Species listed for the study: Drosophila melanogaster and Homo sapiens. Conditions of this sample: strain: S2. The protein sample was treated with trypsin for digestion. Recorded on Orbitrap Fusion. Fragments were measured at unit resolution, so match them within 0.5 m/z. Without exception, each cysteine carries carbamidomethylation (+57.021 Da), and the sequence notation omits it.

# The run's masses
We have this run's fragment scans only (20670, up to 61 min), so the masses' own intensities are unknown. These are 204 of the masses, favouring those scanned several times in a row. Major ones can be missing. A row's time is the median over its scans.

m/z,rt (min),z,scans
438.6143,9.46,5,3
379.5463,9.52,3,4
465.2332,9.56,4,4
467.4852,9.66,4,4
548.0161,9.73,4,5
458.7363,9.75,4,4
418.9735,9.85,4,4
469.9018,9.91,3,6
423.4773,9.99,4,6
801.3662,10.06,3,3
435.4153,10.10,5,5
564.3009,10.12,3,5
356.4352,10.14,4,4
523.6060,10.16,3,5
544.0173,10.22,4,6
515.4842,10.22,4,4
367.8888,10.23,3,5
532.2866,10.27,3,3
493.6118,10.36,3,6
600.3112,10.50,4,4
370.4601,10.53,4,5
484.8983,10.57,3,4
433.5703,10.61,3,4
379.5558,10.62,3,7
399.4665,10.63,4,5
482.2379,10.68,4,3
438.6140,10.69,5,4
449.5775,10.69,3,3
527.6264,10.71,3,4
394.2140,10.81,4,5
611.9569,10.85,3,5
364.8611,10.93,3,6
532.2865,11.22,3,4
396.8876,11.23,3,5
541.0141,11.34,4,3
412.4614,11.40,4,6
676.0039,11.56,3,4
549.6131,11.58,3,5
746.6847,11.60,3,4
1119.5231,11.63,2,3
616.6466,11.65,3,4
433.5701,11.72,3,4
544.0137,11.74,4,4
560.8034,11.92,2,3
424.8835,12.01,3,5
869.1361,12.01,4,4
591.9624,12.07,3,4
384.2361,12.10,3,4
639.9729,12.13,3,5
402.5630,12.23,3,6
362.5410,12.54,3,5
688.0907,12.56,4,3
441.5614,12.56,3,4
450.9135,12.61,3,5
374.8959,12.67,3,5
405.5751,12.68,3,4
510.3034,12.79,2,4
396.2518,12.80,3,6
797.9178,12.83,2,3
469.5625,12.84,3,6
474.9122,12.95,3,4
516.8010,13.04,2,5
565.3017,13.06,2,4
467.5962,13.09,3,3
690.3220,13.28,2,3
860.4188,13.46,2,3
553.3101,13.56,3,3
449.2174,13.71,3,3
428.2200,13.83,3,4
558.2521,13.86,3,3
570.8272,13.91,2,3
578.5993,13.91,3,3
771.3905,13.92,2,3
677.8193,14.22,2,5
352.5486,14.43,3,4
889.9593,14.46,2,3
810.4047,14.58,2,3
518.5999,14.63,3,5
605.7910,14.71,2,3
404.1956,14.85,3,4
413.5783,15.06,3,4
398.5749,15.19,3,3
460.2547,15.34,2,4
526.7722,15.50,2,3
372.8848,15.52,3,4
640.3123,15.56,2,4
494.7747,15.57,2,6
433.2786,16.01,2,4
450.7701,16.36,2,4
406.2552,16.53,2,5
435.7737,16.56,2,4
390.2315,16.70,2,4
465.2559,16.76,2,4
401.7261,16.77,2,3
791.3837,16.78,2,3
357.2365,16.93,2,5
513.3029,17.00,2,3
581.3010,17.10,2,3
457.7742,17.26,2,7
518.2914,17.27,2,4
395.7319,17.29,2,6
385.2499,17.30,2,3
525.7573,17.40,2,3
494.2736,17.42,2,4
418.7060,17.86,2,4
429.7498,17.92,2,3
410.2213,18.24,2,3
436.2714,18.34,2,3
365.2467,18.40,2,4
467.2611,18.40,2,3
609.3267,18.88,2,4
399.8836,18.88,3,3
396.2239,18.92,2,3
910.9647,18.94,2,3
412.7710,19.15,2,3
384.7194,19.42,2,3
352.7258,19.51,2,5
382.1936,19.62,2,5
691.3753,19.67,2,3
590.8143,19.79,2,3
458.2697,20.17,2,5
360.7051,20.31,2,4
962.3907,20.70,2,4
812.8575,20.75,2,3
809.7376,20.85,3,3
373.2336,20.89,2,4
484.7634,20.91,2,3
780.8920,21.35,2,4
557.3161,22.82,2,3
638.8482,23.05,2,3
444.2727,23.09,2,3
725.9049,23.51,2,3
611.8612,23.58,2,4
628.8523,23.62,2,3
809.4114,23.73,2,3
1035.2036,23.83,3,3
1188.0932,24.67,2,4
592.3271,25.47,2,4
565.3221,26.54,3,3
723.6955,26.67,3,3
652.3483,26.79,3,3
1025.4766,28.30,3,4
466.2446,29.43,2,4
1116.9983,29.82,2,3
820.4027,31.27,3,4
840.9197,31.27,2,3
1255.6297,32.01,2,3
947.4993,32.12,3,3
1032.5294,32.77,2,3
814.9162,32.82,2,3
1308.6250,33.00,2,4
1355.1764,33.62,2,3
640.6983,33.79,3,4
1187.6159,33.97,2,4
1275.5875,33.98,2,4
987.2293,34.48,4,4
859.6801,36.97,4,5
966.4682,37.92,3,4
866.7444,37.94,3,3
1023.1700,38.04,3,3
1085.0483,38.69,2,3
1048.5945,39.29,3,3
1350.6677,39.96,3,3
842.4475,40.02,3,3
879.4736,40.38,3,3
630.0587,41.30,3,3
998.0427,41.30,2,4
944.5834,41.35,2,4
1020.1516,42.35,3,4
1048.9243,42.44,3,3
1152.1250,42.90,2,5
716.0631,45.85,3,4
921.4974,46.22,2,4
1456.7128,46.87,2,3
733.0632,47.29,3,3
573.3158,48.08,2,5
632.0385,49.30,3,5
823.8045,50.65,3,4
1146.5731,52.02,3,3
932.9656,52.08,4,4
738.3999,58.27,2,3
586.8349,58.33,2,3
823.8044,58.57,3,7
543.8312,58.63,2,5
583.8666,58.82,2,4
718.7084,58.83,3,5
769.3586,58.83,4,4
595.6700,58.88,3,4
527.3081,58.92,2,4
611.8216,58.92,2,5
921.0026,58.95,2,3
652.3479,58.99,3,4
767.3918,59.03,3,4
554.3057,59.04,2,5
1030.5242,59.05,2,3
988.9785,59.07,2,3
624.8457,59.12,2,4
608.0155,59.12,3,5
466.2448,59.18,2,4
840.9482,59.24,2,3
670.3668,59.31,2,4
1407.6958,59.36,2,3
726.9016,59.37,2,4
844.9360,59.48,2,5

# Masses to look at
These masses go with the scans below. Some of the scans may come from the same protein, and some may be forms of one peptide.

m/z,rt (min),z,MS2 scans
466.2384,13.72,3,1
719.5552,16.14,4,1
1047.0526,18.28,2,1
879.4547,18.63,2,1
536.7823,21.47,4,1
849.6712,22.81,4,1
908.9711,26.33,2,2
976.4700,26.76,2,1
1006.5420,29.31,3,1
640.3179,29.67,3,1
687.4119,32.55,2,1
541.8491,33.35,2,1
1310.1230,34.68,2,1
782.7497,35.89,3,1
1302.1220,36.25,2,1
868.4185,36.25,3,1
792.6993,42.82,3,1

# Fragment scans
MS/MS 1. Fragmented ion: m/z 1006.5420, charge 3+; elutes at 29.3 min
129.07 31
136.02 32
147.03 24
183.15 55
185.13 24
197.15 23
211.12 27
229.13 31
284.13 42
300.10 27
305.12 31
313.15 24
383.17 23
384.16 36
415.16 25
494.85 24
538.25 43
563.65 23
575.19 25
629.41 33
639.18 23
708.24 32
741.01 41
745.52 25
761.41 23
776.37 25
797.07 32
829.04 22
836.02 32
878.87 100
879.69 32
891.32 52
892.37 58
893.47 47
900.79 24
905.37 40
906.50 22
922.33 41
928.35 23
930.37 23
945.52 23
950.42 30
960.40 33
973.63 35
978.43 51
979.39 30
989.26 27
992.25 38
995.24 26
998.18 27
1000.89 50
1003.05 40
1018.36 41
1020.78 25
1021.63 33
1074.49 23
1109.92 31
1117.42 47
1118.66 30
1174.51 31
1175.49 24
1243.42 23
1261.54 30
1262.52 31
Hits:
#1 LNRPPEAISPVSPLGN[+0.9840]GTVVLEEQTLSAK (prob. 0.70)
#2 none of these (prob. 0.30)
From: Transforming acidic coiled-coil protein, isoform K (tacc, A0A0B4JD97), if the peptide is right
Interpreted peaks: 147.03 y1; 305.12 y3; 776.37 y7; 905.37 y8; 1018.36 y9; 1117.42 y10; 745.52 y14 2+; 878.87 y17 2+; 922.33 y18 2+; 1020.78 y20 2+; 384.16 b3; 891.32 b8; 978.43 b9; 538.25 b10 2+; 1174.51 b11; 1261.54 b12; 129.07 y1-H2O; 211.12 b2-NH3; 761.41 b7-NH3; 960.40 b9-H2O; 1243.42 b12-H2O; 950.42 a9; 906.50 y8 isotope; 979.39 b9 isotope; 1175.49 b11 isotope

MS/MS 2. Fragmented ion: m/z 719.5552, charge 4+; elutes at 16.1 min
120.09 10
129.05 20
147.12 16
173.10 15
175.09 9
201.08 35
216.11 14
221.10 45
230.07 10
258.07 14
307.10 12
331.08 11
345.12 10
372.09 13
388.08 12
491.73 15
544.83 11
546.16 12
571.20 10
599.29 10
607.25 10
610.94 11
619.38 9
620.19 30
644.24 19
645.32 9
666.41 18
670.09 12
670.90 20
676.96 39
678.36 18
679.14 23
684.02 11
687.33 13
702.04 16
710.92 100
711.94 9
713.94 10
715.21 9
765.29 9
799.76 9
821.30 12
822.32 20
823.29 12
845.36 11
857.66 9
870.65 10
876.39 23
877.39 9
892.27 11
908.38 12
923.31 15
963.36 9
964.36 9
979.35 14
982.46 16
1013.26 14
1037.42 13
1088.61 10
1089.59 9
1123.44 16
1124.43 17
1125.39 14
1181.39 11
Hits:
#1 TFDNSNTNTEDKTHNYNDMDELEK (prob. 0.65)
#2 none of these (prob. 0.35)
From: Transforming acidic coiled-coil protein, isoform K (tacc, A0A0B4JD97), if the peptide is right
Interpreted peaks: 147.12 y1; 679.14 b6; 1124.43 b10; 129.05 y1-H2O; 258.07 y2-H2O; 221.10 a2; 715.21 precursor-H2O 4+; 120.09 Imm-F; 1125.39 b10 isotope

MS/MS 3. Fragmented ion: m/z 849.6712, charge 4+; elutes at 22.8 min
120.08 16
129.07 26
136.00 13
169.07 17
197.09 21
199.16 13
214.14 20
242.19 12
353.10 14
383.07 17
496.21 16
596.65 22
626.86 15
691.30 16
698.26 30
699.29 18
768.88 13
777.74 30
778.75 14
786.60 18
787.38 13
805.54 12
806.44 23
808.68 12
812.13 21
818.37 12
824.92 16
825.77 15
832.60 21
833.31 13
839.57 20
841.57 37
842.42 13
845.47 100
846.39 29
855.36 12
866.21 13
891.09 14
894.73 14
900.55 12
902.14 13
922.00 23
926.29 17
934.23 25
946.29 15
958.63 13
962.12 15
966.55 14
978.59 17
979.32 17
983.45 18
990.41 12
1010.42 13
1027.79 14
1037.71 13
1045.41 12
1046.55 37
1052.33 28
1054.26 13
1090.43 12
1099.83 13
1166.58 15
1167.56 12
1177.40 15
Hits:
#1 QLQEVQADRDANYHHLTSLETTFSDLHVK (prob. 0.90)
From: Transforming acidic coiled-coil protein, isoform K (tacc, A0A0B4JD97)
Interpreted peaks: 383.07 y3; 496.21 y4; 698.26 y6; 946.29 y8; 966.55 y25 3+; 1052.33 y27 3+; 242.19 b2; 1010.42 b17 2+; 1054.26 b18 2+; 129.07 y1-H2O; 353.10 b3-NH3; 777.74 b20-H2O 3+; 214.14 a2; 120.08 Imm-F; 136.00 Imm-Y; 699.29 y6 isotope

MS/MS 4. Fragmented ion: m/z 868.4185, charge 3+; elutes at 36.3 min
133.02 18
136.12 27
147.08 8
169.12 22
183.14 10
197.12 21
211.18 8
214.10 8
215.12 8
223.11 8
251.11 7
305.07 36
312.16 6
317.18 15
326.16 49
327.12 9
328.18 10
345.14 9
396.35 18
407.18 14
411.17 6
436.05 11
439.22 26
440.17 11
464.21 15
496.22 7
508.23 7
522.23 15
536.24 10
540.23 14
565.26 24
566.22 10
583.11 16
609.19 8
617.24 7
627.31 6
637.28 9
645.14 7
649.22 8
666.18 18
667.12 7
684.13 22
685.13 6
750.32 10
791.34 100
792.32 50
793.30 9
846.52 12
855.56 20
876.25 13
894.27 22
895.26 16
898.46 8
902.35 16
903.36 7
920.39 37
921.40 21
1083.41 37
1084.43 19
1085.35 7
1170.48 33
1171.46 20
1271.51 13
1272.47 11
Hits:
#1 SGCMFTPIPVELTSYEPETFGLK (prob. 0.99)
From: Eukaryotic translation initiation factor 3 subunit F-1 (eIF3f1, Q9VN50)
Interpreted peaks: 147.08 y1; 317.18 y3; 464.21 y4; 565.26 y5; 791.34 y7; 396.35 y7 2+; 920.39 y8; 1083.41 y9; 1170.48 y10; 1271.51 y11; 855.56 y15 2+; 305.07 b3; 436.05 b4; 583.11 b5; 684.13 b6; 894.27 b8; 496.22 b9 2+; 902.35 y8-H2O; 627.31 y11-H2O 2+; 846.52 y15-H2O 2+; 666.18 b6-H2O; 876.25 b8-H2O; 136.12 Imm-Y; 566.22 y5 isotope; 667.12 b6-H2O isotope; 685.13 b6 isotope; 792.32 y7 isotope; 895.26 b8 isotope; 921.40 y8 isotope; 1171.46 y10 isotope; 1272.47 y11 isotope

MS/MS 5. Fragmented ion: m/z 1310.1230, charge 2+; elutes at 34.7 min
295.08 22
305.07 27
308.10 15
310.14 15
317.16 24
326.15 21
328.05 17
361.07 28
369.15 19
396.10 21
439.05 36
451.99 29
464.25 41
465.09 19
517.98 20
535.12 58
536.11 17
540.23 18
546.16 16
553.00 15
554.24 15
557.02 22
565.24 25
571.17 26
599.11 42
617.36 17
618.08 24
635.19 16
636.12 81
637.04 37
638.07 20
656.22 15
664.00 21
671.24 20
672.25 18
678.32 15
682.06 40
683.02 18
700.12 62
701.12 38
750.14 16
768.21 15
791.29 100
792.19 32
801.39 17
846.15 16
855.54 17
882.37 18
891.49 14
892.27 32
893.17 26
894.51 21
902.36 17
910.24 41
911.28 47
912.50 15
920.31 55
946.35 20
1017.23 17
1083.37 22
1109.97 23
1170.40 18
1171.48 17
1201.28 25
Against scan 4, the neutral mass is about 16.00 Da heavier. Shared peaks include scan 4's y3, y4, y5, y7, y8, y9, y10 and y15 2+. Moved by the same mass: that scan's b4 to 451.99, b5 to 599.11, b6 to 700.12, b8 to 910.24.
Hits:
#1 SGCM[+15.9949]FTPIPVELTSYEPETFGLK (prob. 0.99)
From: Eukaryotic translation initiation factor 3 subunit F-1 (eIF3f1, Q9VN50)
Interpreted peaks: 317.16 y3; 464.25 y4; 565.24 y5; 791.29 y7; 920.31 y8; 1083.37 y9; 1170.40 y10; 636.12 y11 2+; 855.54 y15 2+; 305.07 b3; 451.99 b4; 599.11 b5; 700.12 b6; 910.24 b8; 902.36 y8-H2O; 682.06 b6-H2O; 892.27 b8-H2O; 571.17 a5; 882.37 a8; 683.02 b6-H2O isotope; 792.19 y7 isotope

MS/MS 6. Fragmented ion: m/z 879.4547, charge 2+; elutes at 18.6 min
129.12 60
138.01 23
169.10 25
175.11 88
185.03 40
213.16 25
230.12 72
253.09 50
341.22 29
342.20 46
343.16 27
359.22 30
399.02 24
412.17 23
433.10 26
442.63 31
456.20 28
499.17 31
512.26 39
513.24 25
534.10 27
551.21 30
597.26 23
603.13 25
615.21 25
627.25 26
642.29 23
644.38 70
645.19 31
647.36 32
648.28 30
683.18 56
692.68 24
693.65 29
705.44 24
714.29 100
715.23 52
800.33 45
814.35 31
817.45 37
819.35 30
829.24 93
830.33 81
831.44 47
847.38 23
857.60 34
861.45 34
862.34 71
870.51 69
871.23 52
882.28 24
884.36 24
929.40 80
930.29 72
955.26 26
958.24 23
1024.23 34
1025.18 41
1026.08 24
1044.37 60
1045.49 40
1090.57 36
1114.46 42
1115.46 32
Hits:
#1 IRLESDDEGVPSTAIR (prob. 0.90)
From: Cyclin-dependent kinase 1 (Cdk1, P23572)
Interpreted peaks: 175.11 y1; 359.22 y3; 644.38 y6; 800.33 y8; 929.40 y9; 1044.37 y10; 512.26 b4; 714.29 b6; 829.24 b7; 958.24 b8; 1114.46 b10; 341.22 y3-H2O; 627.25 y6-NH3; 456.20 y9-H2O 2+; 253.09 b2-NH3; 870.51 precursor-H2O 2+; 645.19 y6 isotope; 715.23 b6 isotope; 1045.49 y10 isotope; 1115.46 b10 isotope

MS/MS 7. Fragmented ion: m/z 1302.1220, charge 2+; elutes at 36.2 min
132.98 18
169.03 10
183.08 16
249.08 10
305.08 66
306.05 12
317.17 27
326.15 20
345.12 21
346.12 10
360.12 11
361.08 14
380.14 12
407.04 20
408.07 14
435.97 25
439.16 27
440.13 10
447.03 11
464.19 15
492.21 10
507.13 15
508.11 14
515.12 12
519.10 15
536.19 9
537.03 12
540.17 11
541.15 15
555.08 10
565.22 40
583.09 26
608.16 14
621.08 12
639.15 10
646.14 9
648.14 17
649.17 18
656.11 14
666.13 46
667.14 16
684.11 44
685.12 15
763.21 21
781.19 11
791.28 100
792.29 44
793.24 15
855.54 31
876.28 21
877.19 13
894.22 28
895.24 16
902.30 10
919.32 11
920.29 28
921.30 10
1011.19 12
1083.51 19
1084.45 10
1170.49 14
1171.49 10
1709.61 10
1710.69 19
The same neutral mass as scan 4, at another charge and at about the same time. The peaks in common include that scan's y3, y4, y5, y7, y8, y9, y10 and y15 2+.
Hits:
#1 SGCMFTPIPVELTSYEPETFGLK (prob. 0.99)
From: Eukaryotic translation initiation factor 3 subunit F-1 (eIF3f1, Q9VN50)
Interpreted peaks: 317.17 y3; 464.19 y4; 565.22 y5; 791.28 y7; 920.29 y8; 1083.51 y9; 1170.49 y10; 1709.61 y15; 855.54 y15 2+; 1011.19 y18 2+; 305.08 b3; 435.97 b4; 583.09 b5; 684.11 b6; 781.19 b7; 894.22 b8; 902.30 y8-H2O; 666.13 b6-H2O; 763.21 b7-H2O; 876.28 b8-H2O; 555.08 a5; 656.11 a6; 667.14 b6-H2O isotope; 685.12 b6 isotope; 792.29 y7 isotope; 877.19 b8-H2O isotope; 895.24 b8 isotope; 921.30 y8 isotope; 1171.49 y10 isotope

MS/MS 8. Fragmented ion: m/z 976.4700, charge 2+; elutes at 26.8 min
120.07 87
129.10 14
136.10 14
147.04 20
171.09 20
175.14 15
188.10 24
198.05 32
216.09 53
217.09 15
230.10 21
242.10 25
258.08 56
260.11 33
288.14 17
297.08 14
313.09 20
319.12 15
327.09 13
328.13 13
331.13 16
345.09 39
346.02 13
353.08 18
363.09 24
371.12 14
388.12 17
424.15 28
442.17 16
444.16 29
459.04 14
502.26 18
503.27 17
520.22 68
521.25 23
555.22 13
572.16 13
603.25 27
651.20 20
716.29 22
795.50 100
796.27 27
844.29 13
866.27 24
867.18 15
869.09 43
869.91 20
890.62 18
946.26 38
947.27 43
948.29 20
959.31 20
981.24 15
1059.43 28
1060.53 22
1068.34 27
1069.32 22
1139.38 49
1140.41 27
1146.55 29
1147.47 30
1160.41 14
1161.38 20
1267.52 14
Hits:
#1 NTFPCWSTNQLTNQLK (prob. 0.99)
From: Cyclin-dependent kinase 1 (Cdk1, P23572)
Interpreted peaks: 147.04 y1; 260.11 y2; 388.12 y3; 502.26 y4; 603.25 y5; 716.29 y6; 844.29 y7; 1059.43 y9; 1146.55 y10; 795.50 y13 2+; 869.09 y14 2+; 216.09 b2; 363.09 b3; 129.10 y1-H2O; 242.10 y2-H2O; 371.12 y3-NH3; 198.05 b2-H2O; 345.09 b3-H2O; 442.17 b4-H2O; 188.10 a2; 120.07 Imm-F; 1060.53 y9 isotope

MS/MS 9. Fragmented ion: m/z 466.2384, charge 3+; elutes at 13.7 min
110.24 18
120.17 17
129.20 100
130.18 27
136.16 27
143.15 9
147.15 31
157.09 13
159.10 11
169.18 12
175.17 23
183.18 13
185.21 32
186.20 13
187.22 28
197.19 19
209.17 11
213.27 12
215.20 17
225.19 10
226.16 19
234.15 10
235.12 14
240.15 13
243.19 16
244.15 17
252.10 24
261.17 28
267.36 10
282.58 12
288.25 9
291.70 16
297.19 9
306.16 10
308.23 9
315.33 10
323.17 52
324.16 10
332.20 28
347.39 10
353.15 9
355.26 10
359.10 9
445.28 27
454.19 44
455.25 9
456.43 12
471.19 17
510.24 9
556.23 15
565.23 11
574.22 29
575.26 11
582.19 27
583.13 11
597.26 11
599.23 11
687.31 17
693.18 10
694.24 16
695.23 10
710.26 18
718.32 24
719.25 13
Hits:
#1 NHAMQQLEIANK (prob. 0.99)
From: Transforming acidic coiled-coil protein, isoform K (tacc, A0A0B4JD97)
Interpreted peaks: 147.15 y1; 261.17 y2; 332.20 y3; 445.28 y4; 687.31 y6; 252.10 b2; 323.17 b3; 454.19 b4; 582.19 b5; 291.70 b5 2+; 710.26 b6; 129.20 y1-H2O; 243.19 y2-H2O; 244.15 y2-NH3; 235.12 b2-NH3; 306.16 b3-NH3; 565.23 b5-NH3; 455.25 b4 isotope; 583.13 b5 isotope

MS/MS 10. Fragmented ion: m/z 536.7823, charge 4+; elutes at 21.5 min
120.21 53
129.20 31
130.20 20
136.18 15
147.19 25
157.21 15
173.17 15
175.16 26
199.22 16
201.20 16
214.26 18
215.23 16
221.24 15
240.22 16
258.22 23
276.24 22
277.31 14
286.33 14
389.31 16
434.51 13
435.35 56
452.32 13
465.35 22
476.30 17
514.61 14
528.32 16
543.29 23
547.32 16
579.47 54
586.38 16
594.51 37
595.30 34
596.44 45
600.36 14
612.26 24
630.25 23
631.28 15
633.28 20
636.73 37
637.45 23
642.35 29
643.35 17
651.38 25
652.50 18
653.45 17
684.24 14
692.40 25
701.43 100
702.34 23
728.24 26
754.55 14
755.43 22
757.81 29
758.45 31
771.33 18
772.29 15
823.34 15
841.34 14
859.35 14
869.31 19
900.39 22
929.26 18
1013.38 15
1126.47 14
Hits:
#1 EKAETALEDQRLEEIIEK (prob. 0.99)
From: FI01414p (Mtr3, Q9VW53)
Interpreted peaks: 147.19 y1; 276.24 y2; 389.31 y3; 579.47 y9 2+; 701.43 y11 2+; 258.22 b2; 630.25 b6; 129.20 y1-H2O; 240.22 b2-H2O; 612.26 b6-H2O; 636.73 b11 2+ or y10 2+; 757.81 b13 2+ or y12 2+

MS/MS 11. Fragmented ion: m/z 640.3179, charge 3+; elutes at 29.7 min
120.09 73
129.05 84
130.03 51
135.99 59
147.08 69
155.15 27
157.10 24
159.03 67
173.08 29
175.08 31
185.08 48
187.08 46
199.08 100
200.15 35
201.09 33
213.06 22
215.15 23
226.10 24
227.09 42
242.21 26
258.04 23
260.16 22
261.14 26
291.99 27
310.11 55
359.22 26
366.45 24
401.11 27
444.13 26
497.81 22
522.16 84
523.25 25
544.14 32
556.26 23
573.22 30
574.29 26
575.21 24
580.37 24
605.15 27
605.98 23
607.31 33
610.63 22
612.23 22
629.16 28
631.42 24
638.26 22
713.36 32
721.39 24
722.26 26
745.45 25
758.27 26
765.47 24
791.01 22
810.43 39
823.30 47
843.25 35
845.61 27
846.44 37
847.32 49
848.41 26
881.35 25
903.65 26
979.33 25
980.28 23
Hits:
#1 TPTEDIWPGVTSLPDYK (prob. 0.99)
From: Cyclin-dependent kinase 1 (Cdk1, P23572)
Interpreted peaks: 147.08 y1; 310.11 y2; 213.06 y3 2+; 522.16 y4; 722.26 y6; 823.30 y7; 810.43 y14 2+; 199.08 b2; 544.14 b5; 843.25 b7; 129.05 y1-H2O; 401.11 a4; 979.33 b9-H2O or y9; 135.99 Imm-Y; 159.03 Imm-W; 523.25 y4 isotope

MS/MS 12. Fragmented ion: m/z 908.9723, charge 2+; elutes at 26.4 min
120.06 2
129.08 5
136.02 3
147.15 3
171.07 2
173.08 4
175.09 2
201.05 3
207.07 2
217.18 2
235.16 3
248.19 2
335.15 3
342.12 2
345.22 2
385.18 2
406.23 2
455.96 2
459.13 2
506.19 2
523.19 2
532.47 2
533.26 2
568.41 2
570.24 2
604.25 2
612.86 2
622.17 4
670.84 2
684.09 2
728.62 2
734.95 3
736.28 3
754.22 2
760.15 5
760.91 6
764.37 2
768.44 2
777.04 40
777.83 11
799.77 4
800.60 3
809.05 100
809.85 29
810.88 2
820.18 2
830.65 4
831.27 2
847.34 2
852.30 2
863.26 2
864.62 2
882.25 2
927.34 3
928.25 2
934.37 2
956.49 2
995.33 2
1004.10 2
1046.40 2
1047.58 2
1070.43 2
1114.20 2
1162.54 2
Hits:
#1 TVPPM[+15.9949]LDLAQISEASTK (prob. 0.99)
From: Eukaryotic translation initiation factor 3 subunit F-1 (eIF3f1, Q9VN50)
Interpreted peaks: 147.15 y1; 248.19 y2; 335.15 y3; 406.23 y4; 622.17 y6; 1047.58 y10; 809.05 y15 2+; 201.05 b2; 129.08 y1-H2O; 173.08 a2

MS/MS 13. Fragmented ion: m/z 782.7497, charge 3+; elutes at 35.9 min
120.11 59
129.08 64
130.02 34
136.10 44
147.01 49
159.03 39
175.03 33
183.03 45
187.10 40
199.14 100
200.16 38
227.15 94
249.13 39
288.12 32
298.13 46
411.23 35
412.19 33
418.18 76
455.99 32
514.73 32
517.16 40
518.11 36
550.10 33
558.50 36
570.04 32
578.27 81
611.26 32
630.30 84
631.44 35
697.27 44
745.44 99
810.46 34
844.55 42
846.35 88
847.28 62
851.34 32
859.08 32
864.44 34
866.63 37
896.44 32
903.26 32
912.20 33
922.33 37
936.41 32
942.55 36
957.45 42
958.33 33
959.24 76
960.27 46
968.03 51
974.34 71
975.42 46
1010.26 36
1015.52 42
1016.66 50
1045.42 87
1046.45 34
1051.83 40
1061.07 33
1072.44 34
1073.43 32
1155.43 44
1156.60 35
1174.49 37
Hits:
#1 ILDAFHFDLTQAQTDLVSLAK (prob. 0.98)
From: Uncharacterized protein (Dmel\CG4554, Q9W246)
Interpreted peaks: 147.01 y1; 418.18 y4; 517.16 y5; 630.30 y6; 745.44 y7; 846.35 y8; 974.34 y9; 1045.42 y10; 227.15 b2; 697.27 b6; 959.24 b8; 1072.44 b9; 859.08 b15 2+; 199.14 a2; 120.11 Imm-F; 631.44 y6 isotope; 847.28 y8 isotope; 960.27 b8 isotope; 975.42 y9 isotope; 1046.45 y10 isotope

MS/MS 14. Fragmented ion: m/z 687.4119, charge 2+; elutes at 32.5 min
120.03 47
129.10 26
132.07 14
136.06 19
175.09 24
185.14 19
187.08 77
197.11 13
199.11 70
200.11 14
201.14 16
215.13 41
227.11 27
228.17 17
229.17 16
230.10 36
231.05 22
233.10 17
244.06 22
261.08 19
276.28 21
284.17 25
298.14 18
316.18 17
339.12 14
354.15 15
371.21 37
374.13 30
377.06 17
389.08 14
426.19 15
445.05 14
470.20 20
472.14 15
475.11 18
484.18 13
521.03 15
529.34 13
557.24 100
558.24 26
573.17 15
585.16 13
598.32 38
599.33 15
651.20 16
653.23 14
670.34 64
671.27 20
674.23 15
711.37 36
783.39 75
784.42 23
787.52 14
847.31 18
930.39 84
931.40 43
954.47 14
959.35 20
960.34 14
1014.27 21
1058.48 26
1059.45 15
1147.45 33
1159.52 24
Hits:
#1 TLTQFLLPLATR (prob. 0.99)
From: Uncharacterized protein (Dmel\CG4554, Q9W246)
Interpreted peaks: 175.09 y1; 276.28 y2; 557.24 y5; 670.34 y6; 783.39 y7; 930.39 y8; 1058.48 y9; 1159.52 y10; 215.13 b2; 316.18 b3; 653.23 y6-NH3; 197.11 b2-H2O; 298.14 b3-H2O; 426.19 b4-H2O; 573.17 b5-H2O; 187.08 a2; 120.03 Imm-F; 558.24 y5 isotope; 671.27 y6 isotope; 784.42 y7 isotope; 931.40 y8 isotope; 1059.45 y9 isotope

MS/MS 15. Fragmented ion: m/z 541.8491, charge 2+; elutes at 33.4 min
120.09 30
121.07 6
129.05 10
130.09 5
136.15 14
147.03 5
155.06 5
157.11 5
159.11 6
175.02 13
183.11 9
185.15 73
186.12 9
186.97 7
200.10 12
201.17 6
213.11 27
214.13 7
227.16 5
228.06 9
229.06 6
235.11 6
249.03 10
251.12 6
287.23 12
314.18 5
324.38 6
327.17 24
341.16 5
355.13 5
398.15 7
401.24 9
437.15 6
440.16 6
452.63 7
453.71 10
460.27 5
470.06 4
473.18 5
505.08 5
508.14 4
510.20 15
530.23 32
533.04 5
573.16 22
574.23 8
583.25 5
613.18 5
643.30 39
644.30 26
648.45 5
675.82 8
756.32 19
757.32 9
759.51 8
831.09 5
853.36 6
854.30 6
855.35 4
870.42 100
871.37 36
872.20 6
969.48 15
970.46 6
Hits:
#1 IVNLLELIR (prob. 0.99)
From: Uncharacterized protein (Dmel\CG4554, Q9W246)
Interpreted peaks: 175.02 y1; 401.24 y3; 530.23 y4; 643.30 y5; 756.32 y6; 870.42 y7; 969.48 y8; 213.11 b2; 327.17 b3; 440.16 b4; 157.11 y1-H2O; 853.36 y7-NH3; 185.15 a2; 757.32 y6 isotope; 871.37 y7 isotope; 970.46 y8 isotope

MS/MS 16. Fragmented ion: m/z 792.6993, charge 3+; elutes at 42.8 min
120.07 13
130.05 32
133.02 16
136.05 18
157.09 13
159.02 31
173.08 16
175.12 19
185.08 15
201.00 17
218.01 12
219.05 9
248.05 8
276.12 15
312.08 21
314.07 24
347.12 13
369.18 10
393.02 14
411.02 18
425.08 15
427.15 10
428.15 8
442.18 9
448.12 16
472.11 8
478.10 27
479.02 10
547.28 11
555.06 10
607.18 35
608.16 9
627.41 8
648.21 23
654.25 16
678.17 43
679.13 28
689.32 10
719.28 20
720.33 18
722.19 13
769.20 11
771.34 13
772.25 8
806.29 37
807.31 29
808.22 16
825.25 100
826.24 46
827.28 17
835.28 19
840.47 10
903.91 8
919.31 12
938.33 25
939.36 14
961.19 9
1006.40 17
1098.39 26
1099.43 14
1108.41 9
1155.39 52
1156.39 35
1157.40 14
Hits:
#1 YSCPVDIWSIGCIFAEMATR (prob. 0.99)
From: Cyclin-dependent kinase 1 (Cdk1, P23572)
Interpreted peaks: 175.12 y1; 276.12 y2; 347.12 y3; 478.10 y4; 678.17 y6; 825.25 y7; 938.33 y8; 1098.39 y9; 1155.39 y10; 771.34 y13 2+; 411.02 b3; 722.19 b6; 835.28 b7; 1108.41 b9; 393.02 b3-H2O; 1006.40 b17-H2O 2+; 607.18 y5 or b5; 120.07 Imm-F; 136.05 Imm-Y; 159.02 Imm-W; 479.02 y4 isotope; 826.24 y7 isotope; 939.36 y8 isotope; 1099.43 y9 isotope; 1156.39 y10 isotope

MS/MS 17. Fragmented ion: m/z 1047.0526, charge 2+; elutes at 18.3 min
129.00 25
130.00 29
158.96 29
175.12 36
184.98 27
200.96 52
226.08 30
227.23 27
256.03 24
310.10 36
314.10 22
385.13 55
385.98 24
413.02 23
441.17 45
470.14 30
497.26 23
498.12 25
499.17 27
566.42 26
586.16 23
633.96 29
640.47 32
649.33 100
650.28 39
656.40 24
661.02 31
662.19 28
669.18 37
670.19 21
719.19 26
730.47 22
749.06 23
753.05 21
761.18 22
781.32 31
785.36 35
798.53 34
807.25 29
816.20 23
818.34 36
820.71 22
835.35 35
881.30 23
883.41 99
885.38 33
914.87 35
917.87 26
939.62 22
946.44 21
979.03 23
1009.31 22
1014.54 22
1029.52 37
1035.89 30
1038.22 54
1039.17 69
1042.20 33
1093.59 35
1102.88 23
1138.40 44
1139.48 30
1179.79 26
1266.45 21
Hits:
#1 AIAELISEKEQQAQLHER (prob. 0.99)
From: Transforming acidic coiled-coil protein, isoform K (tacc, A0A0B4JD97)
Interpreted peaks: 175.12 y1; 441.17 y3; 881.30 y7; 1009.31 y8; 1138.40 y9; 1266.45 y10; 633.96 y10 2+; 798.53 y13 2+; 184.98 b2; 256.03 b3; 385.13 b4; 498.12 b5; 1038.22 precursor-H2O 2+; 1139.48 y9 isotope

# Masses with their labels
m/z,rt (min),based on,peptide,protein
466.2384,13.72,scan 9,NHAMQQLEIANK,tacc
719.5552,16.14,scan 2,TFDNSNTNTEDKTHNYNDMDELEK (uncertain),"tacc, if the peptide is right"
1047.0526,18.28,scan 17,AIAELISEKEQQAQLHER,tacc
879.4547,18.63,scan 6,IRLESDDEGVPSTAIR,Cdk1
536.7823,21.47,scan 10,EKAETALEDQRLEEIIEK,Mtr3
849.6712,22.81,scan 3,QLQEVQADRDANYHHLTSLETTFSDLHVK,tacc
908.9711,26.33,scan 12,TVPPM[+15.9949]LDLAQISEASTK,eIF3f1
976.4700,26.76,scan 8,NTFPCWSTNQLTNQLK,Cdk1
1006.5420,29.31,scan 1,LNRPPEAISPVSPLGN[+0.9840]GTVVLEEQTLSAK (uncertain),"tacc, if the peptide is right"
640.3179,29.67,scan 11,TPTEDIWPGVTSLPDYK,Cdk1
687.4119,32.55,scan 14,TLTQFLLPLATR,Uncharacterized protein (Q9W246)
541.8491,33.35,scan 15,IVNLLELIR,Uncharacterized protein (Q9W246)
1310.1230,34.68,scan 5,SGCM[+15.9949]FTPIPVELTSYEPETFGLK,eIF3f1
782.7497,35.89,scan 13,ILDAFHFDLTQAQTDLVSLAK,Uncharacterized protein (Q9W246)
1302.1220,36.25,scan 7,SGCMFTPIPVELTSYEPETFGLK,eIF3f1
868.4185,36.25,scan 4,SGCMFTPIPVELTSYEPETFGLK,eIF3f1
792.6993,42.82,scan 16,YSCPVDIWSIGCIFAEMATR,Cdk1

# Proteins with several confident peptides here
- Scans 3, 9 and 17: 3 peptides of Transforming acidic coiled-coil protein, isoform K (tacc, A0A0B4JD97). These scans cover residues 1163-1209 and 1250-1261 of its 1322 residues. Scans 1 and 2 may belong here too.
- Scans 4, 5, 7 and 12: 2 peptides of Eukaryotic translation initiation factor 3 subunit F-1 (eIF3f1, Q9VN50). These scans cover residues 144-166 and 182-198 of its 280 residues.
- Scans 6, 8, 11 and 16: 4 peptides of Cyclin-dependent kinase 1 (Cdk1, P23572). These scans cover residues 35-50, 181-200 and 222-254 of its 297 residues.
- Scans 13, 14 and 15: 3 peptides of Uncharacterized protein (Dmel\CG4554, Q9W246). These scans cover residues 1020-1028, 1525-1536 and 1597-1617 of its 2733 residues.